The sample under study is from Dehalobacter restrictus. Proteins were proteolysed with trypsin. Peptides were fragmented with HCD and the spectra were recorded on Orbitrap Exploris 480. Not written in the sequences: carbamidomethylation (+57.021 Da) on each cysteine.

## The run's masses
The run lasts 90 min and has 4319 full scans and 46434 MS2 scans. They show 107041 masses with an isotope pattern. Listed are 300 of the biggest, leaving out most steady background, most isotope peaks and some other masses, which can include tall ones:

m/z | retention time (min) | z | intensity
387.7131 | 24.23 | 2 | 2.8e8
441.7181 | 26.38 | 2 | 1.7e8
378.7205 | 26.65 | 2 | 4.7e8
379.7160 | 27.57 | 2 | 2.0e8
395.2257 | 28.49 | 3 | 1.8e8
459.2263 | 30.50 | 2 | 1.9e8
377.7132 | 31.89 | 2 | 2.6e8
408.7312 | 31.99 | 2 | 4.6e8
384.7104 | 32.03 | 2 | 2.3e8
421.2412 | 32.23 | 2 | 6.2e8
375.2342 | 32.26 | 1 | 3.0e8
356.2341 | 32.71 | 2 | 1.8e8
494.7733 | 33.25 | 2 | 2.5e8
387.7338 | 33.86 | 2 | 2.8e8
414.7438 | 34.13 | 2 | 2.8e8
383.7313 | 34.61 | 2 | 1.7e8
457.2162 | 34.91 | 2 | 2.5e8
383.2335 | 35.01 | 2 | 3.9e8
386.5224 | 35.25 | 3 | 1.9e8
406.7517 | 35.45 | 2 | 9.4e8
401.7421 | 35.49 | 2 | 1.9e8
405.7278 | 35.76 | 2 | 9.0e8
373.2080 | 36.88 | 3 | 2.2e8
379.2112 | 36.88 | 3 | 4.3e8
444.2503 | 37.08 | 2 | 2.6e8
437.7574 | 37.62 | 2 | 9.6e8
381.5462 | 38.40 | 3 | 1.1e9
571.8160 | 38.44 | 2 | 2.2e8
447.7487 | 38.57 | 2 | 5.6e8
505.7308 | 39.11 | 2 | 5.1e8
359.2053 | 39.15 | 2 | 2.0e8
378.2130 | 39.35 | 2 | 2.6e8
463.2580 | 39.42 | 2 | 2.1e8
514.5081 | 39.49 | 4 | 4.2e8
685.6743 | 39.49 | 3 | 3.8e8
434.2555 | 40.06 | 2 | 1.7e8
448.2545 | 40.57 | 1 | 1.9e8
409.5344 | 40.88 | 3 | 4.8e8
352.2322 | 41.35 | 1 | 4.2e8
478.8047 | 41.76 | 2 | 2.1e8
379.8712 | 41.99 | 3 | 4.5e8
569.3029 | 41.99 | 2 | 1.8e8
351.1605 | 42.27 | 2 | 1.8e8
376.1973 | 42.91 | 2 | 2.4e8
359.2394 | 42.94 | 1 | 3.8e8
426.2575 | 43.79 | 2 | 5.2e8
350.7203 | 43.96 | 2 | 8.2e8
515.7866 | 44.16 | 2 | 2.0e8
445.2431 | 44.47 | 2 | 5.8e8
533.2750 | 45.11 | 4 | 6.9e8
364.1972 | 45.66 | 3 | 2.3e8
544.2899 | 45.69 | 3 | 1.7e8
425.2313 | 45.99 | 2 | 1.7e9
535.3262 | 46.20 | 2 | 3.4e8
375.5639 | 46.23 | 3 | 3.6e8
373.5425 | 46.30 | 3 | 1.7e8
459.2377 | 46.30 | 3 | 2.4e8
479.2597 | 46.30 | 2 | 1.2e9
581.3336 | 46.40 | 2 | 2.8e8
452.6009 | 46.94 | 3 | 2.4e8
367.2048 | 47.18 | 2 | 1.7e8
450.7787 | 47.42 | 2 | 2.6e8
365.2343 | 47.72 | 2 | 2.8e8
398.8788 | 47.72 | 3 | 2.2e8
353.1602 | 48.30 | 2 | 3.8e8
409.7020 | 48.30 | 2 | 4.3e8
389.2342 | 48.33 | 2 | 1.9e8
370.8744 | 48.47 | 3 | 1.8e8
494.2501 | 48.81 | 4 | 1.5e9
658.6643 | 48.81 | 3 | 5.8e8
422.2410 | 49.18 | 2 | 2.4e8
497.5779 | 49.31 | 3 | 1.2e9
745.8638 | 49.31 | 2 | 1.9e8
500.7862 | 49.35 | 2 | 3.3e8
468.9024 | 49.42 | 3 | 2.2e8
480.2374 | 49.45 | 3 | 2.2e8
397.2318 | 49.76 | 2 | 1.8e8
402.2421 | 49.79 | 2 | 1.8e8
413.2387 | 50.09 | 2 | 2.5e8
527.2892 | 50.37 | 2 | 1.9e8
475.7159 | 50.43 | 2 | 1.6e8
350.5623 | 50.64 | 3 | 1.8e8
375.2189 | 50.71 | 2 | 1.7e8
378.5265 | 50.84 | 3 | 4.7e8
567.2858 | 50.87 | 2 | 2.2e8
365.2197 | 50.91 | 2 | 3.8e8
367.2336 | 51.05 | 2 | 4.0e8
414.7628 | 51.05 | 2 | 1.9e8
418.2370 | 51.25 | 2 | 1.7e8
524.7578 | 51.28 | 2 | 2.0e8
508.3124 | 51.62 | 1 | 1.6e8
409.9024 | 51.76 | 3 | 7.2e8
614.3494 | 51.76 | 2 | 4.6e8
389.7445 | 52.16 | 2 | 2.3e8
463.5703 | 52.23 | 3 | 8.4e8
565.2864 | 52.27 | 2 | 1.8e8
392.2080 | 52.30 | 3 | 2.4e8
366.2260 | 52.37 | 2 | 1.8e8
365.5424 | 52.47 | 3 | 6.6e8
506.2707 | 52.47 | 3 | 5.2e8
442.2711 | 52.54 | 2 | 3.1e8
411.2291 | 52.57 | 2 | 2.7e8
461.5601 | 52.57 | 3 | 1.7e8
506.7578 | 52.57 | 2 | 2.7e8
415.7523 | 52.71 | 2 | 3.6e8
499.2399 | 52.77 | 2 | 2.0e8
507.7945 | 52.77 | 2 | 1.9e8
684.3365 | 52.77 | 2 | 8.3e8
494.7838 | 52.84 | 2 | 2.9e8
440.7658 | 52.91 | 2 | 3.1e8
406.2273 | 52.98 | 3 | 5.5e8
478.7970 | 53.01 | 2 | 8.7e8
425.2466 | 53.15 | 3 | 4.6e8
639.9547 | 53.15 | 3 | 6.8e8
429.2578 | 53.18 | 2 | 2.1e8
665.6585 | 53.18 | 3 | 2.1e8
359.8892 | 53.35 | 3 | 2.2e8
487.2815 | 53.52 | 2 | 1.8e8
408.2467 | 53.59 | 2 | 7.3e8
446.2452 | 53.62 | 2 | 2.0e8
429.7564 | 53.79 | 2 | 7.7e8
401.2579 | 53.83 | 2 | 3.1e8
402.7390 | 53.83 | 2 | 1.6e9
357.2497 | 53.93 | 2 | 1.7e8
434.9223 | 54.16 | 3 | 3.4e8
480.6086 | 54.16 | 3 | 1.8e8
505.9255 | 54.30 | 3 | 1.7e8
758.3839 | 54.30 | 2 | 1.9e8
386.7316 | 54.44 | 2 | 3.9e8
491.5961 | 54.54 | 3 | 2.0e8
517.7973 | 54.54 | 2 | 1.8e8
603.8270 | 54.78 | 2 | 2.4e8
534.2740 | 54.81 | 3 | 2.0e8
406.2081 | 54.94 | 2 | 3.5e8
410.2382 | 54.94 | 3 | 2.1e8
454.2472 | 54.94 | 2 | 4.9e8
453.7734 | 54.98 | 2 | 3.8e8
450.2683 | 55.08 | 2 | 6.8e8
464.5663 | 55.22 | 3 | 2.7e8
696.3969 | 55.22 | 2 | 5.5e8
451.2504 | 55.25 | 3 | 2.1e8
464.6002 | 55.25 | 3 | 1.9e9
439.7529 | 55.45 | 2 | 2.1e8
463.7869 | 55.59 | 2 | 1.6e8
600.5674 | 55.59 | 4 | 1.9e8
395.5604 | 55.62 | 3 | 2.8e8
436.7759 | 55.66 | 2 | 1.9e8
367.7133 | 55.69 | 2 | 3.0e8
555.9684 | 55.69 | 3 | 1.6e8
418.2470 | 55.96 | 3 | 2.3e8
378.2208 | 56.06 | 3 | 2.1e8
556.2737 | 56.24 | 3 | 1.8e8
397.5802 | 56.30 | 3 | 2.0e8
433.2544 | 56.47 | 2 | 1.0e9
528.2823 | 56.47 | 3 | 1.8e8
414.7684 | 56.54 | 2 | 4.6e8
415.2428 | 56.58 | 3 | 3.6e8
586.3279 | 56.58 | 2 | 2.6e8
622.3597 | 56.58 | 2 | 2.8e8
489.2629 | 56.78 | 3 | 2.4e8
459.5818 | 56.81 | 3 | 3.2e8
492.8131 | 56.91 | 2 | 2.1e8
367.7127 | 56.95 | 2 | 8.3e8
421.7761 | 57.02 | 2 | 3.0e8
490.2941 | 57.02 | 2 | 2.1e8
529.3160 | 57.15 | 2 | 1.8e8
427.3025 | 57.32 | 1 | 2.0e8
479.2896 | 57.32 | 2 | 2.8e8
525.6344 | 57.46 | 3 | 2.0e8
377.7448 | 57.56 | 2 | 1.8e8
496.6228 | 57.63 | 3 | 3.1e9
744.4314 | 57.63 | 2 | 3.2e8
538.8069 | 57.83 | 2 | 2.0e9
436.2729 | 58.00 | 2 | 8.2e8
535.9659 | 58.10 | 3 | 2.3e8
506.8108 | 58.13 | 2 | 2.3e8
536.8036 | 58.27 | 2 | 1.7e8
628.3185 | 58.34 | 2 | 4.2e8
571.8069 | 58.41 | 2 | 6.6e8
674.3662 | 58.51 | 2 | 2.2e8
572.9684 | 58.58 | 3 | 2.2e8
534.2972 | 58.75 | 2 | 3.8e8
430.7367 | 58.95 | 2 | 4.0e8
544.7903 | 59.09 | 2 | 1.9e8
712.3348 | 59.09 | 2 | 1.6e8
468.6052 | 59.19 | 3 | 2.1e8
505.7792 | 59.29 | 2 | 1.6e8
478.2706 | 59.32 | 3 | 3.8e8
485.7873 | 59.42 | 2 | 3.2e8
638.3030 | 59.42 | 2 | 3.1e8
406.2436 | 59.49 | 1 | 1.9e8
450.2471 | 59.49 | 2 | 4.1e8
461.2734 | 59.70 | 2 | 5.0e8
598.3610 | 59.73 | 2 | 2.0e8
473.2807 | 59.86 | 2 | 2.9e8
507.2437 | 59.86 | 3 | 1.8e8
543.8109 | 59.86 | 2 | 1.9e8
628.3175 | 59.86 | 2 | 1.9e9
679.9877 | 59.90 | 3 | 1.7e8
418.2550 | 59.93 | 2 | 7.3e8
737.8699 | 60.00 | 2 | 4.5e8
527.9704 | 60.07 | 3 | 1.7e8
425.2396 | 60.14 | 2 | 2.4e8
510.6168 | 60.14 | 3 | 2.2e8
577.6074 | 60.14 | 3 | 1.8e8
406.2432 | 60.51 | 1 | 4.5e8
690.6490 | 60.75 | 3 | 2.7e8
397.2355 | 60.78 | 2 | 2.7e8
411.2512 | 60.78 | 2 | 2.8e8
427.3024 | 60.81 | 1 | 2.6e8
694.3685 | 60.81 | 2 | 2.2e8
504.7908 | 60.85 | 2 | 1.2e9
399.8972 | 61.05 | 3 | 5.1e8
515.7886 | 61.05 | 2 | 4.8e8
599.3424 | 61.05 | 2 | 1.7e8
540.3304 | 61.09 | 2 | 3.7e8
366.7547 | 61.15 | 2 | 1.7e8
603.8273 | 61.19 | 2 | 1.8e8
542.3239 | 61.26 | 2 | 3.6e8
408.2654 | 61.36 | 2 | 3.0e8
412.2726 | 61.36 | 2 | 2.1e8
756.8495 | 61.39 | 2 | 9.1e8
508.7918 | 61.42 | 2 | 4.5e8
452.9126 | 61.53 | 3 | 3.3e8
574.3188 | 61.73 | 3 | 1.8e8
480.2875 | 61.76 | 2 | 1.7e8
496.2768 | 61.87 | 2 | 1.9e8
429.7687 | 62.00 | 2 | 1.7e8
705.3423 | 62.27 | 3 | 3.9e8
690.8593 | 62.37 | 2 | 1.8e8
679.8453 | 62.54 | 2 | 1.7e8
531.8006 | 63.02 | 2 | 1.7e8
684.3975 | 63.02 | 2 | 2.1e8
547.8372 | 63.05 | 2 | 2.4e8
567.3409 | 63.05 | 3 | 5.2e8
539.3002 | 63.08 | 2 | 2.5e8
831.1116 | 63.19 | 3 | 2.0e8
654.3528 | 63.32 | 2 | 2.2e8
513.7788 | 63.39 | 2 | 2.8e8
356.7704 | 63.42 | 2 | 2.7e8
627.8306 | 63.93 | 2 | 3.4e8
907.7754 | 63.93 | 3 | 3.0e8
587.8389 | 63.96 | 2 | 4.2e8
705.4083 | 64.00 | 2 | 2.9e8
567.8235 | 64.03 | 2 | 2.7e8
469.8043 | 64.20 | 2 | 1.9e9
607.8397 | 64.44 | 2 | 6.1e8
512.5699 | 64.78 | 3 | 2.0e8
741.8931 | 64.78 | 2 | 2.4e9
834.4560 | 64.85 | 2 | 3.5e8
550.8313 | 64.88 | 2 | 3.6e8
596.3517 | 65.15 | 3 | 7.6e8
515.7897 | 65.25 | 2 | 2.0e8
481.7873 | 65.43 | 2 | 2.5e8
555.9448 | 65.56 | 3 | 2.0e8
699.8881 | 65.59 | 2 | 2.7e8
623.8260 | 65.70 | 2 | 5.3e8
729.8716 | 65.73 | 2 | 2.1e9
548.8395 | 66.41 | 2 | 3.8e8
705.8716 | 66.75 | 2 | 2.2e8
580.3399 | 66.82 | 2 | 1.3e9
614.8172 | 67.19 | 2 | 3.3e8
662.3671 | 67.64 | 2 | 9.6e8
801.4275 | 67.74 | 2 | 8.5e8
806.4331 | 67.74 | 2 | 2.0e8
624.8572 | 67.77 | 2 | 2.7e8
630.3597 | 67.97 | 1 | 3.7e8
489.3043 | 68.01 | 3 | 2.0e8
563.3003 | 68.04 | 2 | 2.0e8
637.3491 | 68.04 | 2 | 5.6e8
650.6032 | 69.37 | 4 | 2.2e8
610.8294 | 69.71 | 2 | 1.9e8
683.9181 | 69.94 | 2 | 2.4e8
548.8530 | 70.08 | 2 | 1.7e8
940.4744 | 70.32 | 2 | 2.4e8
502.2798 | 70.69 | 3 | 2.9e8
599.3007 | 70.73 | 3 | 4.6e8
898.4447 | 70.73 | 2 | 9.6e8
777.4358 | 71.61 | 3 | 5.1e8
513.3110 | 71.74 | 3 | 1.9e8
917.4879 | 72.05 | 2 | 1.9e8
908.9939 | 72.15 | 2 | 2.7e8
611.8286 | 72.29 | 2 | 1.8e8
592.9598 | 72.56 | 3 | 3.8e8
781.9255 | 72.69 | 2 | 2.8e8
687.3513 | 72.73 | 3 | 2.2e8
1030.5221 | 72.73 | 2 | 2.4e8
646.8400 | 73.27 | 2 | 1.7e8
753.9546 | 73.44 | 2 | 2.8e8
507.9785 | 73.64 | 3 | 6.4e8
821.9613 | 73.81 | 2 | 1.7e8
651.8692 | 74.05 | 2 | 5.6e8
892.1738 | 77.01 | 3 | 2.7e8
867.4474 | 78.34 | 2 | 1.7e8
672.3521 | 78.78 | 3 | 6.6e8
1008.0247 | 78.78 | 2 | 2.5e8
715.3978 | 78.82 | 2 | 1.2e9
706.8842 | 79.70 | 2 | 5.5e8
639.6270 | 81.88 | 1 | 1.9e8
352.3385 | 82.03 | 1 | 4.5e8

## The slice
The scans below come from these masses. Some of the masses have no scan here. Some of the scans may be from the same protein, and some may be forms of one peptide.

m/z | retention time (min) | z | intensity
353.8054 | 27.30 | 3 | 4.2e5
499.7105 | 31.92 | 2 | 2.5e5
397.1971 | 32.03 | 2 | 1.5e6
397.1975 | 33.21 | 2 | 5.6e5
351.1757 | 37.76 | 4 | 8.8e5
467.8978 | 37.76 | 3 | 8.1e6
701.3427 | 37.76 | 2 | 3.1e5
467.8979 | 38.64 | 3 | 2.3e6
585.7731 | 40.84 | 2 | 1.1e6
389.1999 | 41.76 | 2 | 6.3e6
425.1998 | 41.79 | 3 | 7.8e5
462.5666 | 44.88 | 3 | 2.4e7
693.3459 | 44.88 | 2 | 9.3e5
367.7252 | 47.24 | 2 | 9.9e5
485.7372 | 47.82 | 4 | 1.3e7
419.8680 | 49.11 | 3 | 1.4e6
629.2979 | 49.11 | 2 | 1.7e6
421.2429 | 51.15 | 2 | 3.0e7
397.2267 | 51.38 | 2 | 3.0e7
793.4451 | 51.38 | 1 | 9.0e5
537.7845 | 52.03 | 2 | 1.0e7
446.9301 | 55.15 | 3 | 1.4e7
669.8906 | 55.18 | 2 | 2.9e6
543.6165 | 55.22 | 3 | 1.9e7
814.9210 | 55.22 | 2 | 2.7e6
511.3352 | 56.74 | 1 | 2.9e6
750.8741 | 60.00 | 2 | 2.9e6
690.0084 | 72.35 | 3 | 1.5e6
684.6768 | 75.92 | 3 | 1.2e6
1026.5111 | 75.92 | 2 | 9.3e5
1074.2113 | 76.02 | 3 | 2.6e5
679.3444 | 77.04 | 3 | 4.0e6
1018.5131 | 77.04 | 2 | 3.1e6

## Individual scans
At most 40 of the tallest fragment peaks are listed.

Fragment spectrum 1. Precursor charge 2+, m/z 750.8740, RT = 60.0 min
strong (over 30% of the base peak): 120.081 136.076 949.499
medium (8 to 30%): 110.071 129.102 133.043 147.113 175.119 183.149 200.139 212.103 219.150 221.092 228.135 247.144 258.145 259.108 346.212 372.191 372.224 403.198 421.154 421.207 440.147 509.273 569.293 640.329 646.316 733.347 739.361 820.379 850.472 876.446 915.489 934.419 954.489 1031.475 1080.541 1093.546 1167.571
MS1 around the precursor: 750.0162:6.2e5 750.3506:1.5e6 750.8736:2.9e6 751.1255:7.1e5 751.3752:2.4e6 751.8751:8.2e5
First choice: YGISMPITEQAYK
Confidence in the match: 99%
Runners-up: none in contention
Protein: Glycerol-3-phosphate dehydrogenase [NAD(P)+] (gpsA, A0A857DIT5)
Peak assignments: 129.102 (y_1-H2O+), 136.076 (Y immonium), 147.113 (y_1+), 221.092 (b_2+), 258.145 (internal GIS), 403.198 (b_4-H2O+), 421.207 (b_4+), 509.273 (y_4+), 569.293 (internal PITEQ), 640.329 (internal PITEQA), 739.361 (y_6+), 949.499 (y_8+), 1080.541 (y_9+), 1167.571 (y_10+)

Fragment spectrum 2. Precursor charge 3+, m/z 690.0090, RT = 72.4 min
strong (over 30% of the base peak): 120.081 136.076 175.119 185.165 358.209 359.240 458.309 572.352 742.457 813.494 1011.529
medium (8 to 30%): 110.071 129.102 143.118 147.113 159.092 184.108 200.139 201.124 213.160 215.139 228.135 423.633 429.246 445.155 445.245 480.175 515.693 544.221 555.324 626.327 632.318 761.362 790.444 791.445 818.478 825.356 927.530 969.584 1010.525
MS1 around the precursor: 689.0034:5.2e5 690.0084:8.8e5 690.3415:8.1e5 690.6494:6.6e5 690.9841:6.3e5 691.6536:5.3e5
First choice: VLFEGLSPSEALENLM(+15.99)M(+15.99)R
Confidence in the match: 50%
Runners-up: none in contention
Protein: Glycerol-3-phosphate dehydrogenase [NAD(P)+] (gpsA, A0A857DIT5), if the peptide is right
Peak assignments: 120.081 (F immonium), 175.119 (y_1+), 185.165 (a_2+), 213.160 (b_2+), 632.318 (y_5-CH4SO+), 761.362 (y_6-CH4SO+), 825.356 (y_6+)

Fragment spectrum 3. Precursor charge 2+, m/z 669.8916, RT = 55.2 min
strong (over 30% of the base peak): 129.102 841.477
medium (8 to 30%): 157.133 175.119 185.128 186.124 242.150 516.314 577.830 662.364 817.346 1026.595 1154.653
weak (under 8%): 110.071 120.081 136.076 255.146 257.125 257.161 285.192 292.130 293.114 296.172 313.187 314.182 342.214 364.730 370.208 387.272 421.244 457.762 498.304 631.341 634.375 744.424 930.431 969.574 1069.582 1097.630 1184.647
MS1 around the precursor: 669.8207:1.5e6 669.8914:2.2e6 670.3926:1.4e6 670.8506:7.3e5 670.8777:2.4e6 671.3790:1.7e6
First choice: ALGAGKPLDEVLR
Confidence in the match: 99%
Runners-up: none in contention
Protein: Glycerol-3-phosphate dehydrogenase [NAD(P)+] (gpsA, A0A857DIT5)
Peak assignments: 157.133 (a_2+), 175.119 (y_1+), 185.128 (b_2+), 186.124 (internal GK), 242.150 (b_3+), 257.161 (internal AGK), 285.192 (a_4+), 313.187 (b_4+), 314.182 (internal GAGK), 342.214 (a_5+), 370.208 (b_5+), 387.272 (y_3+), 421.244 (y_7++), 498.304 (b_6+), 516.314 (y_4+), 577.830 (y_11++), 631.341 (y_5+), 634.375 (y_12++), 744.424 (y_6+), 841.477 (y_7+), 969.574 (y_8+), 1026.595 (y_9+), 1097.630 (y_10+), 1154.653 (y_11+)

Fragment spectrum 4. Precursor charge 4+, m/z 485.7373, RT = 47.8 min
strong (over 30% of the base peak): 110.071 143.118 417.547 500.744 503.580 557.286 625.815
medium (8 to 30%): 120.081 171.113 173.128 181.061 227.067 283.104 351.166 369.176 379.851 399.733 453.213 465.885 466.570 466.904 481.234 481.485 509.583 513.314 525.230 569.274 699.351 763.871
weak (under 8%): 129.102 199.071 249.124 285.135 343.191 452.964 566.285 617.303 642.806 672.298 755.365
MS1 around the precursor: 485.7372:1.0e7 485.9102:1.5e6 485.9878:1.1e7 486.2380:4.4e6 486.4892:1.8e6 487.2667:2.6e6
First choice: unassigned

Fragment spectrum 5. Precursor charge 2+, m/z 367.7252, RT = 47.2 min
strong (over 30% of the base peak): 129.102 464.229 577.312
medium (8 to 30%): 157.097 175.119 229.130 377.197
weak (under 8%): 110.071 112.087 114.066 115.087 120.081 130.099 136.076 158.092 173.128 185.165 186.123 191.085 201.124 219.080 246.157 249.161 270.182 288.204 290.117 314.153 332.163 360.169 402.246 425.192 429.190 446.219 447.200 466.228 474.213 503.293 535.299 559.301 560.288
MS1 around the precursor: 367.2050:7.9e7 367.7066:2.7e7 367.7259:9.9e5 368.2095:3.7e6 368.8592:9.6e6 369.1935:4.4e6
First choice: no reliable match

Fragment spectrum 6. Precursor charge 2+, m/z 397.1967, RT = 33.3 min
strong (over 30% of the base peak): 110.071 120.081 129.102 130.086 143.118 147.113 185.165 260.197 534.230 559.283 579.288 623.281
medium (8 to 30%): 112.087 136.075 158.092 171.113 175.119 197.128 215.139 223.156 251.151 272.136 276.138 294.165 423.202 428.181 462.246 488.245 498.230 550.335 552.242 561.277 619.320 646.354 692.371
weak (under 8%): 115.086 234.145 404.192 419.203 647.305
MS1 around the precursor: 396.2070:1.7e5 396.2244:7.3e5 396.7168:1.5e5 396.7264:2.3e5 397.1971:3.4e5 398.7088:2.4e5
First choice: GLAEM(+15.99)TR
Confidence in the match: 98%
Runners-up: none in contention
Protein: Glycerol-3-phosphate dehydrogenase [NAD(P)+] (gpsA, A0A857DIT5)
Peak assignments: 112.087 (R-NH3 immonium), 143.118 (a_2+), 158.092 (y_1-NH3+), 171.113 (b_2+), 175.119 (y_1+), 423.202 (y_3+), 488.245 (y_4-CH4SO+), 534.230 (y_4-H2O+), 552.242 (y_4+), 559.283 (y_5-CH4SO+), 623.281 (y_5+)

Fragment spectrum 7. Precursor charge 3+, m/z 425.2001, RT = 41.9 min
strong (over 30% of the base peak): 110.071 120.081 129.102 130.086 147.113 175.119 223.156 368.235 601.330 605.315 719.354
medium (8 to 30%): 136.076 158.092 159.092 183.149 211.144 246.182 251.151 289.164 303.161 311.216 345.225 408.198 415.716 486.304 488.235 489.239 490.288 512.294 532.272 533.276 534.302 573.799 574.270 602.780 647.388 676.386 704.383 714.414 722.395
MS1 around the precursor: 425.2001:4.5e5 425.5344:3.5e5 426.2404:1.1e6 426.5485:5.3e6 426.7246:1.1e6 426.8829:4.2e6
First choice: HETEDM(+15.99)GILGR
Confidence in the match: 60%
Runners-up: none in contention
Protein: Glycerol-3-phosphate dehydrogenase [NAD(P)+] (gpsA, A0A857DIT5), if the peptide is right
Peak assignments: 110.071 (H immonium), 158.092 (y_1-NH3+), 175.119 (y_1+), 345.225 (y_3+)

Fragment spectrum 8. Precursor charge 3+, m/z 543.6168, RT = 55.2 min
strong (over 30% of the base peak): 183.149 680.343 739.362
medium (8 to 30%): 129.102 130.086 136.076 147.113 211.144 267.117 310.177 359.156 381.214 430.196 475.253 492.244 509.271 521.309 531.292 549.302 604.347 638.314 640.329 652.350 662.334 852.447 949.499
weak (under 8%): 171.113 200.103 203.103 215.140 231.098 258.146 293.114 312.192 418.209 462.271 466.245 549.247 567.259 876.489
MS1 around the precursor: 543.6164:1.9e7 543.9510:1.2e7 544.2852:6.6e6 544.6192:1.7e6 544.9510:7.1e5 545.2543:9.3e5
Against scan 1, the neutral mass is about 128.10 Da heavier. Shared peaks include scan 1's y_1+, y_4+, y_6+ and y_8+. Moved by the same mass: that scan's b_4+ to 549.302 (b_5+ here).
First choice: KYGISMPITEQAYK
Confidence in the match: 99%
Runners-up: none in contention
Protein: Glycerol-3-phosphate dehydrogenase [NAD(P)+] (gpsA, A0A857DIT5)
Peak assignments: 129.102 (y_1-H2O+), 130.086 (y_1-NH3+), 136.076 (Y immonium), 147.113 (y_1+), 171.113 (internal GI), 183.149 (internal PI-CO), 200.103 (internal QA), 203.103 (internal TE-CO), 211.144 (internal PI), 215.140 (internal IT), 231.098 (internal TE), 258.146 (internal GIS), 310.177 (y_2+), 312.192 (internal PIT), 359.156 (internal TEQ), 381.214 (y_3+), 418.209 (y_7-NH3++), 430.196 (internal TEQA), 462.271 (b_4+), 466.245 (y_8-H2O++), 475.253 (y_8++), 492.244 (y_4-NH3+), 509.271 (y_4+), 521.309 (a_5+), 531.292 (b_5-H2O+), 549.302 (b_5+), 638.314 (y_5+), 640.329 (internal PITEQA), 652.350 (a_6+), 662.334 (b_6-H2O+), 680.343 (b_6+), 739.362 (y_6+), 852.447 (y_7+), 949.499 (y_8+)

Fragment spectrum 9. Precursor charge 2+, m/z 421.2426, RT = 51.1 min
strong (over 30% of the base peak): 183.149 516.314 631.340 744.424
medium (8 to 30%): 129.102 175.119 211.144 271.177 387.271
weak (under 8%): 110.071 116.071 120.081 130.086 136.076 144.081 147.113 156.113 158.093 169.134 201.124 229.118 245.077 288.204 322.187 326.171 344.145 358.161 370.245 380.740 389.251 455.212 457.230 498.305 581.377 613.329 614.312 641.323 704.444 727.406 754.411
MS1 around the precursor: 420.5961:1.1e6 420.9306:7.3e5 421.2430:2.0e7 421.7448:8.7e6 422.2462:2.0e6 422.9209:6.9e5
Compared with scan 3, the neutral mass is about 497.30 Da lighter. The peaks in common include that scan's y_1+, y_3+, y_4+, y_5+ and y_6+.
First choice: PLDEVLR
Confidence in the match: 99%
Runners-up: none in contention
Protein: Glycerol-3-phosphate dehydrogenase [NAD(P)+] (gpsA, A0A857DIT5)
Peak assignments: 158.093 (y_1-NH3+), 175.119 (y_1+), 183.149 (a_2+), 201.124 (internal LD-CO), 211.144 (b_2+), 229.118 (internal LD), 245.077 (internal DE), 271.177 (y_2-NH3+), 288.204 (y_2+), 326.171 (b_3+), 344.145 (internal DEV), 358.161 (internal LDE), 370.245 (y_3-NH3+), 387.271 (y_3+), 455.212 (b_4+), 457.230 (internal LDEV), 498.305 (y_4-H2O+), 516.314 (y_4+), 613.329 (y_5-H2O+), 614.312 (y_5-NH3+), 631.340 (y_5+), 744.424 (y_6+)

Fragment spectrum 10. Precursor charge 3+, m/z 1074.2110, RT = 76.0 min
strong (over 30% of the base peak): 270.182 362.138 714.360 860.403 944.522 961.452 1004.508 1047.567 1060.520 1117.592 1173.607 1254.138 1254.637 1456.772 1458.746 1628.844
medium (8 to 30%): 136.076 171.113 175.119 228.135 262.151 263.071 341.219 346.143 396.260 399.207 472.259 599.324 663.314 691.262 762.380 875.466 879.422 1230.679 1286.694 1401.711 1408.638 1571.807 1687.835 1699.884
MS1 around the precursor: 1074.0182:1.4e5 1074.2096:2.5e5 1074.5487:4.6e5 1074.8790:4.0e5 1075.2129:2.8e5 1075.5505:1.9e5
First choice: LGVAMGGQPETFYGLAGIGDLIVTCTSLHSR
Confidence in the match: 99%
Runners-up: none in contention
Protein: Glycerol-3-phosphate dehydrogenase [NAD(P)+] (gpsA, A0A857DIT5)
Peak assignments: 136.076 (Y immonium), 171.113 (b_2+), 175.119 (y_1+), 228.135 (internal GVA), 262.151 (y_2+), 270.182 (b_3+), 341.219 (b_4+), 399.207 (y_3+), 472.259 (b_5+), 599.324 (y_5+), 714.360 (b_8+), 860.403 (y_7+), 961.452 (y_8+), 1060.520 (y_9+), 1173.607 (y_10+), 1254.138 (y_23++), 1254.637 (y_23++ 13C), 1286.694 (y_11+), 1401.711 (y_12+), 1458.746 (y_13+), 1571.807 (y_14+), 1628.844 (y_15+), 1699.884 (y_16+)
Probable second peptide in the scan: VDM(+15.99)VDDPELLELVEMEVR (2+), giving 362.138 (b_3+), 663.314 (y_5+), 691.262 (b_6+), 762.380 (y_6+), 875.466 (y_7+), 1004.508 (y_8+), 1117.592 (y_9+), 1230.679 (y_10+), 1456.772 (y_12+)

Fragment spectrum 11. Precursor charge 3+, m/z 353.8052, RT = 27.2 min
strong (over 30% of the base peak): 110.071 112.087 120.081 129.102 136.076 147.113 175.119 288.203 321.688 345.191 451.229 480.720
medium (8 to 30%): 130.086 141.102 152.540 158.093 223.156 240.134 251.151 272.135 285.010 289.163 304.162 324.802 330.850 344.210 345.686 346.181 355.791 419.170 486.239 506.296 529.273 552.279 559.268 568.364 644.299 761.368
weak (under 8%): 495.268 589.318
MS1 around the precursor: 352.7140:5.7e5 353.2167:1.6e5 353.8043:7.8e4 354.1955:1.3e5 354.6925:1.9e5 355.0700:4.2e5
First choice: no confident match

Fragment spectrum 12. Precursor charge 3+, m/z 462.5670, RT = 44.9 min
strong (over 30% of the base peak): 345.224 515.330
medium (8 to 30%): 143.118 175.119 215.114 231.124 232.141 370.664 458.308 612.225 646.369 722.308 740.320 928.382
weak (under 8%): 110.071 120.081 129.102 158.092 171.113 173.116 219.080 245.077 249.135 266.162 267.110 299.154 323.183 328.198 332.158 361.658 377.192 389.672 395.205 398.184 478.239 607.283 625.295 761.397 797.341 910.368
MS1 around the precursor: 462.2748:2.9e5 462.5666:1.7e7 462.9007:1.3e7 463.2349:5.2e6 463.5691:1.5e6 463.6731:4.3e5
First choice: KHETEDMGILGR
Confidence in the match: 99%
Runners-up: none in contention
Protein: Glycerol-3-phosphate dehydrogenase [NAD(P)+] (gpsA, A0A857DIT5)
Peak assignments: 110.071 (H immonium), 143.118 (internal GI-CO), 158.092 (y_1-NH3+), 171.113 (internal GI), 173.116 (y_3++), 175.119 (y_1+), 215.114 (y_2-NH3+), 232.141 (y_2+), 245.077 (internal ED), 249.135 (b_2-NH3+), 266.162 (b_2+), 267.110 (internal HE), 328.198 (y_3-NH3+), 345.224 (y_3+), 361.658 (b_6-H2O++), 370.664 (b_6++), 377.192 (b_3-H2O+), 395.205 (b_3+), 458.308 (y_4+), 478.239 (b_4-H2O+), 515.330 (y_5+), 607.283 (b_5-H2O+), 625.295 (b_5+), 646.369 (y_6+), 722.308 (b_6-H2O+), 740.320 (b_6+), 761.397 (y_7+), 910.368 (b_8-H2O+), 928.382 (b_8+)

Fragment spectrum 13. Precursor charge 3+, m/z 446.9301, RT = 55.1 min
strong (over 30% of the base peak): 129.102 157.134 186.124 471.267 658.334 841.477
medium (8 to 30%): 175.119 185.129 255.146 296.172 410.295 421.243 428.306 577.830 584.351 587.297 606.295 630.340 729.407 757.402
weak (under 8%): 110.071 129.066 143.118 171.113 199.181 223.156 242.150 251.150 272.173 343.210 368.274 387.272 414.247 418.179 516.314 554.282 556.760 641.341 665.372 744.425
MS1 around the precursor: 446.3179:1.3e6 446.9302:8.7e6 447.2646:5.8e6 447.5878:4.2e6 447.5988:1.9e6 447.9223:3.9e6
Same neutral mass as scan 3, at another charge and at about the same time. The peaks in common include that scan's b_3+, y_1+, y_3+, y_4+, y_6+, y_7+, y_7++ and y_11++.
First choice: ALGAGKPLDEVLR
Confidence in the match: 99%
Runners-up: none in contention
Protein: Glycerol-3-phosphate dehydrogenase [NAD(P)+] (gpsA, A0A857DIT5)
Peak assignments: 157.134 (a_2+), 175.119 (y_1+), 185.129 (b_2+), 242.150 (b_3+), 387.272 (y_3+), 421.243 (y_7++), 516.314 (y_4+), 554.282 (internal PLDEV), 577.830 (y_11++), 744.425 (y_6+), 841.477 (y_7+)
Probable second peptide in the scan: RMEIGAVIGAAPR (3+), giving 272.173 (y_2+), 343.210 (y_3+), 414.247 (y_4+), 471.267 (y_5+), 584.351 (y_6+), 587.297 (b_5+), 658.334 (b_6+), 757.402 (b_7+)

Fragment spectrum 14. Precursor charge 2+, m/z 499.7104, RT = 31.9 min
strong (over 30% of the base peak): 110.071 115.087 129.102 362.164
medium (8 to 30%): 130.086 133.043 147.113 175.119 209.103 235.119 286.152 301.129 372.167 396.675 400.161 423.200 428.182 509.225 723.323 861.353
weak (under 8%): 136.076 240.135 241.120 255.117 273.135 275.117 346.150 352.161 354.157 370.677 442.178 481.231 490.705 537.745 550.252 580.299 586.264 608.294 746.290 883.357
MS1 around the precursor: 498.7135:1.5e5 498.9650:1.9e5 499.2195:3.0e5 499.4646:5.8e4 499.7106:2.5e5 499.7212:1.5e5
First choice: HYAHVDCP
Confidence in the match: 99%
Runners-up: none in contention
Peak assignments: 110.071 (H immonium), 133.043 (C(cam) immonium), 136.076 (Y immonium), 209.103 (internal AH), 255.117 (b_4++), 273.135 (a_2+), 301.129 (b_2+), 352.161 (internal HVD), 354.157 (b_3-H2O+), 362.164 (b_6++), 372.167 (b_3+), 423.200 (internal AHVD), 442.178 (b_7++), 481.231 (a_4+), 490.705 (precursor-H2O++), 509.225 (b_4+), 580.299 (a_5+), 608.294 (b_5+), 723.323 (b_6+), 861.353 (y_7+), 883.357 (b_7+)

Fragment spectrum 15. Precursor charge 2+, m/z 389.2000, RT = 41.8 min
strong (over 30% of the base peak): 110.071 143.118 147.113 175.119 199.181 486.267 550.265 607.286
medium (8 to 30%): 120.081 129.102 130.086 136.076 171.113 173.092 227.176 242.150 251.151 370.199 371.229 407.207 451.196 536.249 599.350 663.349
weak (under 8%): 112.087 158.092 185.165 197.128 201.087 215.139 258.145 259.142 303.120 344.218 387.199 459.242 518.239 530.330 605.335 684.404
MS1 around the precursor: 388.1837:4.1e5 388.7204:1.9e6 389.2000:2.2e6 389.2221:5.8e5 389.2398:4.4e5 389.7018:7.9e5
Relative to scan 6, this peptide measures about 15.99 Da lighter. Shared peaks include scan 6's b_2+ and y_1+. Shifted by that mass: that scan's y_3+ to 407.207, y_4+ to 536.249, y_5+ to 607.286.
First choice: GLAEMTR
Confidence in the match: 90%
Runners-up: none in contention
Protein: Glycerol-3-phosphate dehydrogenase [NAD(P)+] (gpsA, A0A857DIT5)
Peak assignments: 112.087 (R-NH3 immonium), 143.118 (a_2+), 158.092 (y_1-NH3+), 171.113 (b_2+), 173.092 (internal AE-CO), 175.119 (y_1+), 201.087 (internal AE), 242.150 (b_3+), 259.142 (y_2-NH3+), 407.207 (y_3+), 518.239 (y_4-H2O+), 536.249 (y_4+), 607.286 (y_5+)

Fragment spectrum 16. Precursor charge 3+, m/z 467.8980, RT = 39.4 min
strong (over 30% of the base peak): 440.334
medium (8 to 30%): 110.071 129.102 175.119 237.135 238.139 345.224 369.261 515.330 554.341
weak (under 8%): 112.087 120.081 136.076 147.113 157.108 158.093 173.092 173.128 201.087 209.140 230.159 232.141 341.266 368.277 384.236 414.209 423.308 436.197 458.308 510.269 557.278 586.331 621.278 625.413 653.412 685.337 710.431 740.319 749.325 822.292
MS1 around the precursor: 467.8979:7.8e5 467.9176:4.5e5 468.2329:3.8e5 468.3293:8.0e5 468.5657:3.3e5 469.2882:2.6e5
Relative to scan 12, this peptide measures about 15.99 Da heavier. Shared peaks include scan 12's b_6+, y_1+, y_2+, y_3+, y_4+ and y_5+.
First choice: KHETEDM(+15.99)GILGR
Confidence in the match: 99%
Runners-up: none in contention
Protein: Glycerol-3-phosphate dehydrogenase [NAD(P)+] (gpsA, A0A857DIT5)
Peak assignments: 110.071 (H immonium), 112.087 (R-NH3 immonium), 157.108 (y_1-H2O+), 158.093 (y_1-NH3+), 175.119 (y_1+), 232.141 (y_2+), 345.224 (y_3+), 458.308 (y_4+), 515.330 (y_5+), 740.319 (b_6+)
Probable second peptide in the scan: RQVIGVGAGQM(+15.99)NR (3+), giving 384.236 (b_3+), 436.197 (y_3+), 554.341 (b_5+), 621.278 (y_5+), 653.412 (b_6+), 710.431 (b_7+)

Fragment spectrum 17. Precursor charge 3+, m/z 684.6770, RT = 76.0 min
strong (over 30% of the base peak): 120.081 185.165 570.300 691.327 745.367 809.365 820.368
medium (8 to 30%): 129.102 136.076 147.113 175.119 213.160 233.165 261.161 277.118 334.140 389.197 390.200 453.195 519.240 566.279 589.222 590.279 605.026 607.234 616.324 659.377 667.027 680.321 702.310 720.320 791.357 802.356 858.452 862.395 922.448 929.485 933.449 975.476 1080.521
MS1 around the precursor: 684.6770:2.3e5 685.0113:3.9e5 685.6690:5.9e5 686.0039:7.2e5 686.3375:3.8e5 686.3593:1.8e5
First choice: VLFEGLSPSEALENLMM(+15.99)R
Confidence in the match: 50%
Runners-up: VLFEGLSPSEALENLM(+15.99)MR (40%)
Too few site-determining ions to place the modification firmly.
Protein: Glycerol-3-phosphate dehydrogenase [NAD(P)+] (gpsA, A0A857DIT5)
Peak assignments for the first candidate: 120.081 (F immonium), 175.119 (y_1+), 185.165 (a_2+), 213.160 (b_2+), 233.165 (internal LF-CO), 261.161 (internal LF), 277.118 (internal FE), 334.140 (internal FEG), 389.197 (y_3-CH4SO+), 453.195 (y_3+), 566.279 (y_4+), 616.324 (y_5-CH4SO+), 659.377 (b_6+), 680.321 (y_5+), 745.367 (y_6-CH4SO+), 791.357 (y_6-H2O+), 809.365 (y_6+), 858.452 (y_7-CH4SO+), 922.448 (y_7+), 929.485 (y_8-CH4SO+), 975.476 (y_8-H2O+)
Probable second peptide in the scan: EGYEQIAAIFLETAENEK (3+), giving 147.113 (y_1+), 390.200 (y_3+), 519.240 (y_4+), 590.279 (y_5+), 607.234 (b_5+), 691.327 (y_6+), 720.320 (b_6+), 820.368 (y_7+), 862.395 (b_8+), 933.449 (y_8+), 1080.521 (y_9+)

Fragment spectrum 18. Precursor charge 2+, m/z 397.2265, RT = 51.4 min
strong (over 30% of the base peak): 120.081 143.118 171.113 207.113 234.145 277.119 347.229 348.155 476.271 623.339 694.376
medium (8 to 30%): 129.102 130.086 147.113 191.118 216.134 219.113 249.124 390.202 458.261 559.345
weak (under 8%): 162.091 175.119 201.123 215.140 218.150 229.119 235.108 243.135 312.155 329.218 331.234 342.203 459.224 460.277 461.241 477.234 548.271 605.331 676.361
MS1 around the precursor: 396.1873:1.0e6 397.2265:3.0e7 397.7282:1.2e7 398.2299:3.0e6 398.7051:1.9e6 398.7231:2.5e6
First choice: VAFELSK
Confidence in the match: 99%
Runners-up: none in contention
Protein: Glycerol-3-phosphate dehydrogenase [NAD(P)+] (gpsA, A0A857DIT5)
Peak assignments: 120.081 (F immonium), 129.102 (y_1-H2O+), 130.086 (y_1-NH3+), 143.118 (a_2+), 147.113 (y_1+), 171.113 (b_2+), 191.118 (internal AF-CO), 201.123 (internal LS), 215.140 (internal EL-CO), 216.134 (y_2-H2O+), 219.113 (internal AF), 234.145 (y_2+), 243.135 (internal EL), 249.124 (internal FE-CO), 277.119 (internal FE), 329.218 (y_3-H2O+), 347.229 (y_3+), 348.155 (internal AFE), 390.202 (internal FEL), 458.261 (y_4-H2O+), 461.241 (internal AFEL), 476.271 (y_4+), 477.234 (internal FELS), 605.331 (y_5-H2O+), 623.339 (y_5+), 676.361 (y_6-H2O+), 694.376 (y_6+)

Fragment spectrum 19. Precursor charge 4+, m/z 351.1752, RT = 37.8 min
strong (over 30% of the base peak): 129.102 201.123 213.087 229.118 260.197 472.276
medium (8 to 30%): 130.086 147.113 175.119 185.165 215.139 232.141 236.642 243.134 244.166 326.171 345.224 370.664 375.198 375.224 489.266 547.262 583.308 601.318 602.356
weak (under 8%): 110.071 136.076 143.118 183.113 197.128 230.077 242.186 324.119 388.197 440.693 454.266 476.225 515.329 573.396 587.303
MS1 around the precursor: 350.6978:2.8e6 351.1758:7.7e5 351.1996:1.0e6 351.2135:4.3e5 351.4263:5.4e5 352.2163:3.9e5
The same neutral mass as scan 16, in a different charge state, but 2 min earlier. Recurring here: that scan's y_1+, y_2+, y_3+ and y_5+.
First choice: KHETEDM(+15.99)GILGR
Confidence in the match: 90%
Runners-up: none in contention
Protein: Glycerol-3-phosphate dehydrogenase [NAD(P)+] (gpsA, A0A857DIT5)
Peak assignments: 110.071 (H immonium), 175.119 (y_1+), 232.141 (y_2+), 345.224 (y_3+), 370.664 (b_6++), 515.329 (y_5+)

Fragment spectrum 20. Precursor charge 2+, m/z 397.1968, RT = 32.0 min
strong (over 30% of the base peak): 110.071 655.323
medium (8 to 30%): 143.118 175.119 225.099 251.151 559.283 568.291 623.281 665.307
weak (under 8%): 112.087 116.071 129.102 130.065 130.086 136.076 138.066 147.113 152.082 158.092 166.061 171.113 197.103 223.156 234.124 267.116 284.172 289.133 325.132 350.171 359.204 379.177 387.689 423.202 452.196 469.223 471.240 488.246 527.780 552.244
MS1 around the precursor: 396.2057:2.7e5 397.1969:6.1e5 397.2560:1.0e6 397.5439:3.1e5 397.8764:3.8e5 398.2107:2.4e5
Same precursor as scan 6. Shared peaks include scan 6's b_2+, y_1+, y_3+, y_4+ and y_5+.
First choice: GLAEM(+15.99)TR
Confidence in the match: 99%
Runners-up: none in contention
Protein: Glycerol-3-phosphate dehydrogenase [NAD(P)+] (gpsA, A0A857DIT5)
Peak assignments: 112.087 (R-NH3 immonium), 143.118 (a_2+), 158.092 (y_1-NH3+), 171.113 (b_2+), 175.119 (y_1+), 359.204 (y_3-CH4SO+), 423.202 (y_3+), 488.246 (y_4-CH4SO+), 552.244 (y_4+), 559.283 (y_5-CH4SO+), 623.281 (y_5+)

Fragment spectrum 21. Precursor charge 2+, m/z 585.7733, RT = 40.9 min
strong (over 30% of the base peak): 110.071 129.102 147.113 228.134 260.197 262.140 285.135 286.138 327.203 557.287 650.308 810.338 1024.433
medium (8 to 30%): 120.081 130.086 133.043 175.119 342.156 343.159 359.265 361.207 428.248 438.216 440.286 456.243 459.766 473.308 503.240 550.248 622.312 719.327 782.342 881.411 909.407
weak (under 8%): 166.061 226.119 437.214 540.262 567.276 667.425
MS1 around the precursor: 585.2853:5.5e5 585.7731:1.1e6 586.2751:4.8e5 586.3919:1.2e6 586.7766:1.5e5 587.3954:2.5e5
First choice: RVCSFCVDK
Confidence in the match: 99%
Runners-up: none in contention
Peak assignments: 120.081 (F immonium), 129.102 (y_1-H2O+), 130.086 (y_1-NH3+), 133.043 (C(cam) immonium), 147.113 (y_1+), 262.140 (y_2+), 361.207 (y_3+), 503.240 (b_4+), 622.312 (a_5+), 650.308 (b_5+), 782.342 (a_6+), 810.338 (b_6+), 881.411 (a_7+), 909.407 (b_7+), 1024.433 (b_8+)

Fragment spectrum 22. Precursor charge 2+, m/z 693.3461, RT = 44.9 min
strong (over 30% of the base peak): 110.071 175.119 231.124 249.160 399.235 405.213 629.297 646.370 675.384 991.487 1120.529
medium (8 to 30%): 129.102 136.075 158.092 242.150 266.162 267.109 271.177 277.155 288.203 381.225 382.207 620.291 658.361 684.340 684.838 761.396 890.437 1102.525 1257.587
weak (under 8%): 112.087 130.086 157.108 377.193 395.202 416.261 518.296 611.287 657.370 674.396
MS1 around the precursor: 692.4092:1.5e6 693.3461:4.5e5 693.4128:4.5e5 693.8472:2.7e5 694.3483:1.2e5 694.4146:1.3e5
Same neutral mass as scan 12, in a different charge state and at about the same time. The peaks in common include that scan's b_2+, b_3+, y_1+, y_6+ and y_7+.
First choice: KHETEDMGILGR
Confidence in the match: 98%
Runners-up: none in contention
Protein: Glycerol-3-phosphate dehydrogenase [NAD(P)+] (gpsA, A0A857DIT5)
Peak assignments: 110.071 (H immonium), 112.087 (R-NH3 immonium), 157.108 (y_1-H2O+), 158.092 (y_1-NH3+), 175.119 (y_1+), 266.162 (b_2+), 267.109 (internal HE), 377.193 (b_3-H2O+), 395.202 (b_3+), 620.291 (y_11-H2O++), 629.297 (y_11++), 646.370 (y_6+), 684.340 (precursor-H2O++), 684.838 (precursor-NH3++), 761.396 (y_7+), 890.437 (y_8+), 991.487 (y_9+), 1102.525 (y_10-H2O+), 1120.529 (y_10+), 1257.587 (y_11+)

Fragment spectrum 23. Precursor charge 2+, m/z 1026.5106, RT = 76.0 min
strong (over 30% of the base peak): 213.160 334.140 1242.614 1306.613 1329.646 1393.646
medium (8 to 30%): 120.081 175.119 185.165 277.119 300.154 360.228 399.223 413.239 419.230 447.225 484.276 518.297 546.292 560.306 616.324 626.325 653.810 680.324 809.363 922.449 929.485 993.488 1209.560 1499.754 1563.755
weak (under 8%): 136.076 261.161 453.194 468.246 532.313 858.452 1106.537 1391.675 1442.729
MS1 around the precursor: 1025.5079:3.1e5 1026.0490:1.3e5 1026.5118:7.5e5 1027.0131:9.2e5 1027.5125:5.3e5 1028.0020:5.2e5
First choice: VLFEGLSPSEALENLMM(+15.99)R
Confidence in the match: 50%
Runners-up: VLFEGLSPSEALENLM(+15.99)MR (50%)
Too few site-determining ions to place the modification firmly.
Protein: Glycerol-3-phosphate dehydrogenase [NAD(P)+] (gpsA, A0A857DIT5)
Peak assignments for the first candidate: 120.081 (F immonium), 175.119 (y_1+), 185.165 (a_2+), 213.160 (b_2+), 261.161 (internal LF), 277.119 (internal FE), 300.154 (internal EGL), 334.140 (internal FEG), 360.228 (b_3+), 447.225 (internal LFEG), 453.194 (y_3+), 518.297 (a_5+), 546.292 (b_5+), 616.324 (y_5-CH4SO+), 653.810 (y_11++), 680.324 (y_5+), 809.363 (y_6+), 858.452 (y_7-CH4SO+), 922.449 (y_7+), 929.485 (y_8-CH4SO+), 993.488 (y_8+), 1209.560 (y_10+), 1242.614 (y_11-CH4SO+), 1306.613 (y_11+), 1329.646 (y_12-CH4SO+), 1393.646 (y_12+), 1442.729 (y_13-CH4SO+), 1499.754 (y_14-CH4SO+), 1563.755 (y_14+)

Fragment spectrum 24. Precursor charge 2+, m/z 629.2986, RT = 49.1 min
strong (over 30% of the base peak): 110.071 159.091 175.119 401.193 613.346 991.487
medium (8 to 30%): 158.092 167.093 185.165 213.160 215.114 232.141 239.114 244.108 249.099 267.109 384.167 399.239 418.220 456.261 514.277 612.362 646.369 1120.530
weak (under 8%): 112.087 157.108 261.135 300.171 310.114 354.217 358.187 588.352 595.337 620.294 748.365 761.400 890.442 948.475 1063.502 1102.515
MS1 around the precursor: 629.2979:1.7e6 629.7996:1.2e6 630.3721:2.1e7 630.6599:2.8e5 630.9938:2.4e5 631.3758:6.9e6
Compared with scan 22, this peptide measures about 128.10 Da lighter. The peaks in common include that scan's y_1+, y_6+, y_7+, y_8+, y_9+ and y_10+. Shifted by that mass: that scan's b_3+ to 267.109 (b_2+ here).
First choice: HETEDMGILGR
Confidence in the match: 99%
Runners-up: none in contention
Protein: Glycerol-3-phosphate dehydrogenase [NAD(P)+] (gpsA, A0A857DIT5)
Peak assignments: 110.071 (H immonium), 112.087 (R-NH3 immonium), 157.108 (y_1-H2O+), 158.092 (y_1-NH3+), 175.119 (y_1+), 215.114 (y_2-NH3+), 232.141 (y_2+), 239.114 (a_2+), 249.099 (b_2-H2O+), 267.109 (b_2+), 620.294 (precursor-H2O++), 646.369 (y_6+), 761.400 (y_7+), 890.442 (y_8+), 991.487 (y_9+), 1102.515 (y_10-H2O+), 1120.530 (y_10+)

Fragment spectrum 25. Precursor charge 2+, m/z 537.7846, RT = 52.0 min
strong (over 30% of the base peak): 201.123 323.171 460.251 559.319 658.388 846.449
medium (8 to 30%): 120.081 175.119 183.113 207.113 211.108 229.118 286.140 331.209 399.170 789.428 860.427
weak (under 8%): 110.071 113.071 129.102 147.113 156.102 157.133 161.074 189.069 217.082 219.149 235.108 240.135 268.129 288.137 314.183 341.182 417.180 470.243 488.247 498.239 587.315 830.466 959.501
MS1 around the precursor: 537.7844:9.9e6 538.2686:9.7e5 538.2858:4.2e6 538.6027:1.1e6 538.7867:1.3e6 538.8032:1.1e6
First choice: EVGMVVEGVR
Confidence in the match: 99%
Runners-up: none in contention
Protein: Glycerol-3-phosphate dehydrogenase [NAD(P)+] (gpsA, A0A857DIT5)
Peak assignments: 161.074 (internal GM-CO), 175.119 (y_1+), 189.069 (internal GM), 201.123 (a_2+), 211.108 (b_2-H2O+), 229.118 (b_2+), 268.129 (b_3-H2O+), 286.140 (b_3+), 288.137 (internal VGM), 314.183 (y_3-NH3+), 331.209 (y_3+), 399.170 (b_4-H2O+), 417.180 (b_4+), 460.251 (y_4+), 498.239 (b_5-H2O+), 559.319 (y_5+), 658.388 (y_6+), 789.428 (y_7+), 846.449 (y_8+)

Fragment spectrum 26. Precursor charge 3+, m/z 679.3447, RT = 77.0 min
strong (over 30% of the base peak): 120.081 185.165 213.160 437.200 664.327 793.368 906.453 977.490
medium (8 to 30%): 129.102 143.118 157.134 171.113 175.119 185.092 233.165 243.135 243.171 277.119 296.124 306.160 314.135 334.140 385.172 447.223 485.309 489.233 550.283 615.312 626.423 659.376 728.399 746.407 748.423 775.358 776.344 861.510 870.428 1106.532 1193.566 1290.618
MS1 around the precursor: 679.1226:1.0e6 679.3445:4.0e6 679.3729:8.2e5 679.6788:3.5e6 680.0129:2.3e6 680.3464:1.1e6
First choice: VLFEGLSPSEALENLMMR
Confidence in the match: 99%
Runners-up: none in contention
Protein: Glycerol-3-phosphate dehydrogenase [NAD(P)+] (gpsA, A0A857DIT5)
Peak assignments: 120.081 (F immonium), 143.118 (internal GL-CO), 171.113 (internal GL), 175.119 (y_1+), 185.092 (internal SP), 185.165 (a_2+), 213.160 (b_2+), 243.135 (internal LE), 277.119 (internal FE), 296.124 (internal PSE-H2O), 306.160 (y_2+), 314.135 (internal PSE), 334.140 (internal FEG), 385.172 (internal PSEA), 437.200 (y_3+), 447.223 (internal LFEG), 550.283 (y_4+), 659.376 (b_6+), 664.327 (y_5+), 728.399 (b_7-H2O+), 746.407 (b_7+), 775.358 (y_6-H2O+), 776.344 (y_6-NH3+), 793.368 (y_6+), 906.453 (y_7+), 977.490 (y_8+), 1106.532 (y_9+), 1193.566 (y_10+), 1290.618 (y_11+)

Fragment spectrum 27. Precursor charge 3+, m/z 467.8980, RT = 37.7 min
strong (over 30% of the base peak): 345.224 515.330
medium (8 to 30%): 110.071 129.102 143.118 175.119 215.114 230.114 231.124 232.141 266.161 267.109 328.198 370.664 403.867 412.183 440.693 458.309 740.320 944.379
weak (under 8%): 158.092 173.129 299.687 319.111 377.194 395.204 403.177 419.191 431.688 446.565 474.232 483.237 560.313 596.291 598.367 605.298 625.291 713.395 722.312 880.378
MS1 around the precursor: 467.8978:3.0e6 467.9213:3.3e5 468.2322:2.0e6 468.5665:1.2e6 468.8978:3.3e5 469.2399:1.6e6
The same precursor as scan 16, but 2 min earlier. The peaks in common include scan 16's b_6+, y_1+, y_2+, y_3+, y_4+ and y_5+.
First choice: KHETEDM(+15.99)GILGR
Confidence in the match: 99%
Runners-up: none in contention
Protein: Glycerol-3-phosphate dehydrogenase [NAD(P)+] (gpsA, A0A857DIT5)
Peak assignments: 110.071 (H immonium), 158.092 (y_1-NH3+), 175.119 (y_1+), 215.114 (y_2-NH3+), 232.141 (y_2+), 266.161 (b_2+), 267.109 (internal HE), 328.198 (y_3-NH3+), 345.224 (y_3+), 370.664 (b_6++), 377.194 (b_3-H2O+), 395.204 (b_3+), 446.565 (precursor-CH4SO+++), 458.309 (y_4+), 515.330 (y_5+), 598.367 (y_6-CH4SO+), 625.291 (b_5+), 713.395 (y_7-CH4SO+), 722.312 (b_6-H2O+), 740.320 (b_6+), 880.378 (b_8-CH4SO+), 944.379 (b_8+)

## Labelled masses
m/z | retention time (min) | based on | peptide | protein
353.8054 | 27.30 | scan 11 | unknown | -
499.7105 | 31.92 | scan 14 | HYAHVDCP | -
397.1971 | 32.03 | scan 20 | GLAEM(+15.99)TR | gpsA
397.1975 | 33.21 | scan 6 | GLAEM(+15.99)TR | gpsA
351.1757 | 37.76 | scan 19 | KHETEDM(+15.99)GILGR | gpsA
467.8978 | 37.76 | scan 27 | KHETEDM(+15.99)GILGR | gpsA
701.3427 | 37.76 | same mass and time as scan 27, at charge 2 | KHETEDM(+15.99)GILGR | gpsA
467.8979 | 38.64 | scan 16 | KHETEDM(+15.99)GILGR | gpsA
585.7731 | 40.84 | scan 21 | RVCSFCVDK | -
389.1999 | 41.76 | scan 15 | GLAEMTR | gpsA
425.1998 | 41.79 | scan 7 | HETEDM(+15.99)GILGR (uncertain) | gpsA, if the peptide is right
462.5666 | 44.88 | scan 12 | KHETEDMGILGR | gpsA
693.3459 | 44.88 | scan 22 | KHETEDMGILGR | gpsA
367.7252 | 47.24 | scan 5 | unknown | -
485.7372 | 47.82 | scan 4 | unknown | -
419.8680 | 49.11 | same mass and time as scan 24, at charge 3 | HETEDMGILGR | gpsA
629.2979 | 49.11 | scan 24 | HETEDMGILGR | gpsA
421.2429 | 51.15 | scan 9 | PLDEVLR | gpsA
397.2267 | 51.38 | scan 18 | VAFELSK | gpsA
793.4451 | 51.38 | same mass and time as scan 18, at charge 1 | VAFELSK | gpsA
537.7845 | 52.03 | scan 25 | EVGMVVEGVR | gpsA
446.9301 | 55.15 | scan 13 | ALGAGKPLDEVLR | gpsA
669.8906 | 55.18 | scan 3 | ALGAGKPLDEVLR | gpsA
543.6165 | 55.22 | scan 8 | KYGISMPITEQAYK | gpsA
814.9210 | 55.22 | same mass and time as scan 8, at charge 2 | KYGISMPITEQAYK | gpsA
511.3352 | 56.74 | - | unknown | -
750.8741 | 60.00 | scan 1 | YGISMPITEQAYK | gpsA
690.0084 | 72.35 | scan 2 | VLFEGLSPSEALENLM(+15.99)M(+15.99)R (only a guess) | gpsA, if the peptide is right
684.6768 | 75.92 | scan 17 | VLFEGLSPSEALENLMM(+15.99)R (site uncertain) | gpsA
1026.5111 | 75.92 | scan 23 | VLFEGLSPSEALENLMM(+15.99)R (site uncertain) | gpsA
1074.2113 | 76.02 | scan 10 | LGVAMGGQPETFYGLAGIGDLIVTCTSLHSR | gpsA
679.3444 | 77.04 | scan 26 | VLFEGLSPSEALENLMMR | gpsA
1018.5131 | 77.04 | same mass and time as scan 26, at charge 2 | VLFEGLSPSEALENLMMR | gpsA

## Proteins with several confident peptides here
- Scans 1, 3, 6, 8, 9, 10, 12, 13, 15, 16, 17, 18, 19, 20, 22, 23, 24, 25, 26 and 27: 11 peptides of Glycerol-3-phosphate dehydrogenase [NAD(P)+] (gpsA, A0A857DIT5). These scans cover residues 214-251, 258-280, 284-322 and 325-336 of its 336 residues. Scans 2 and 7 may belong here too.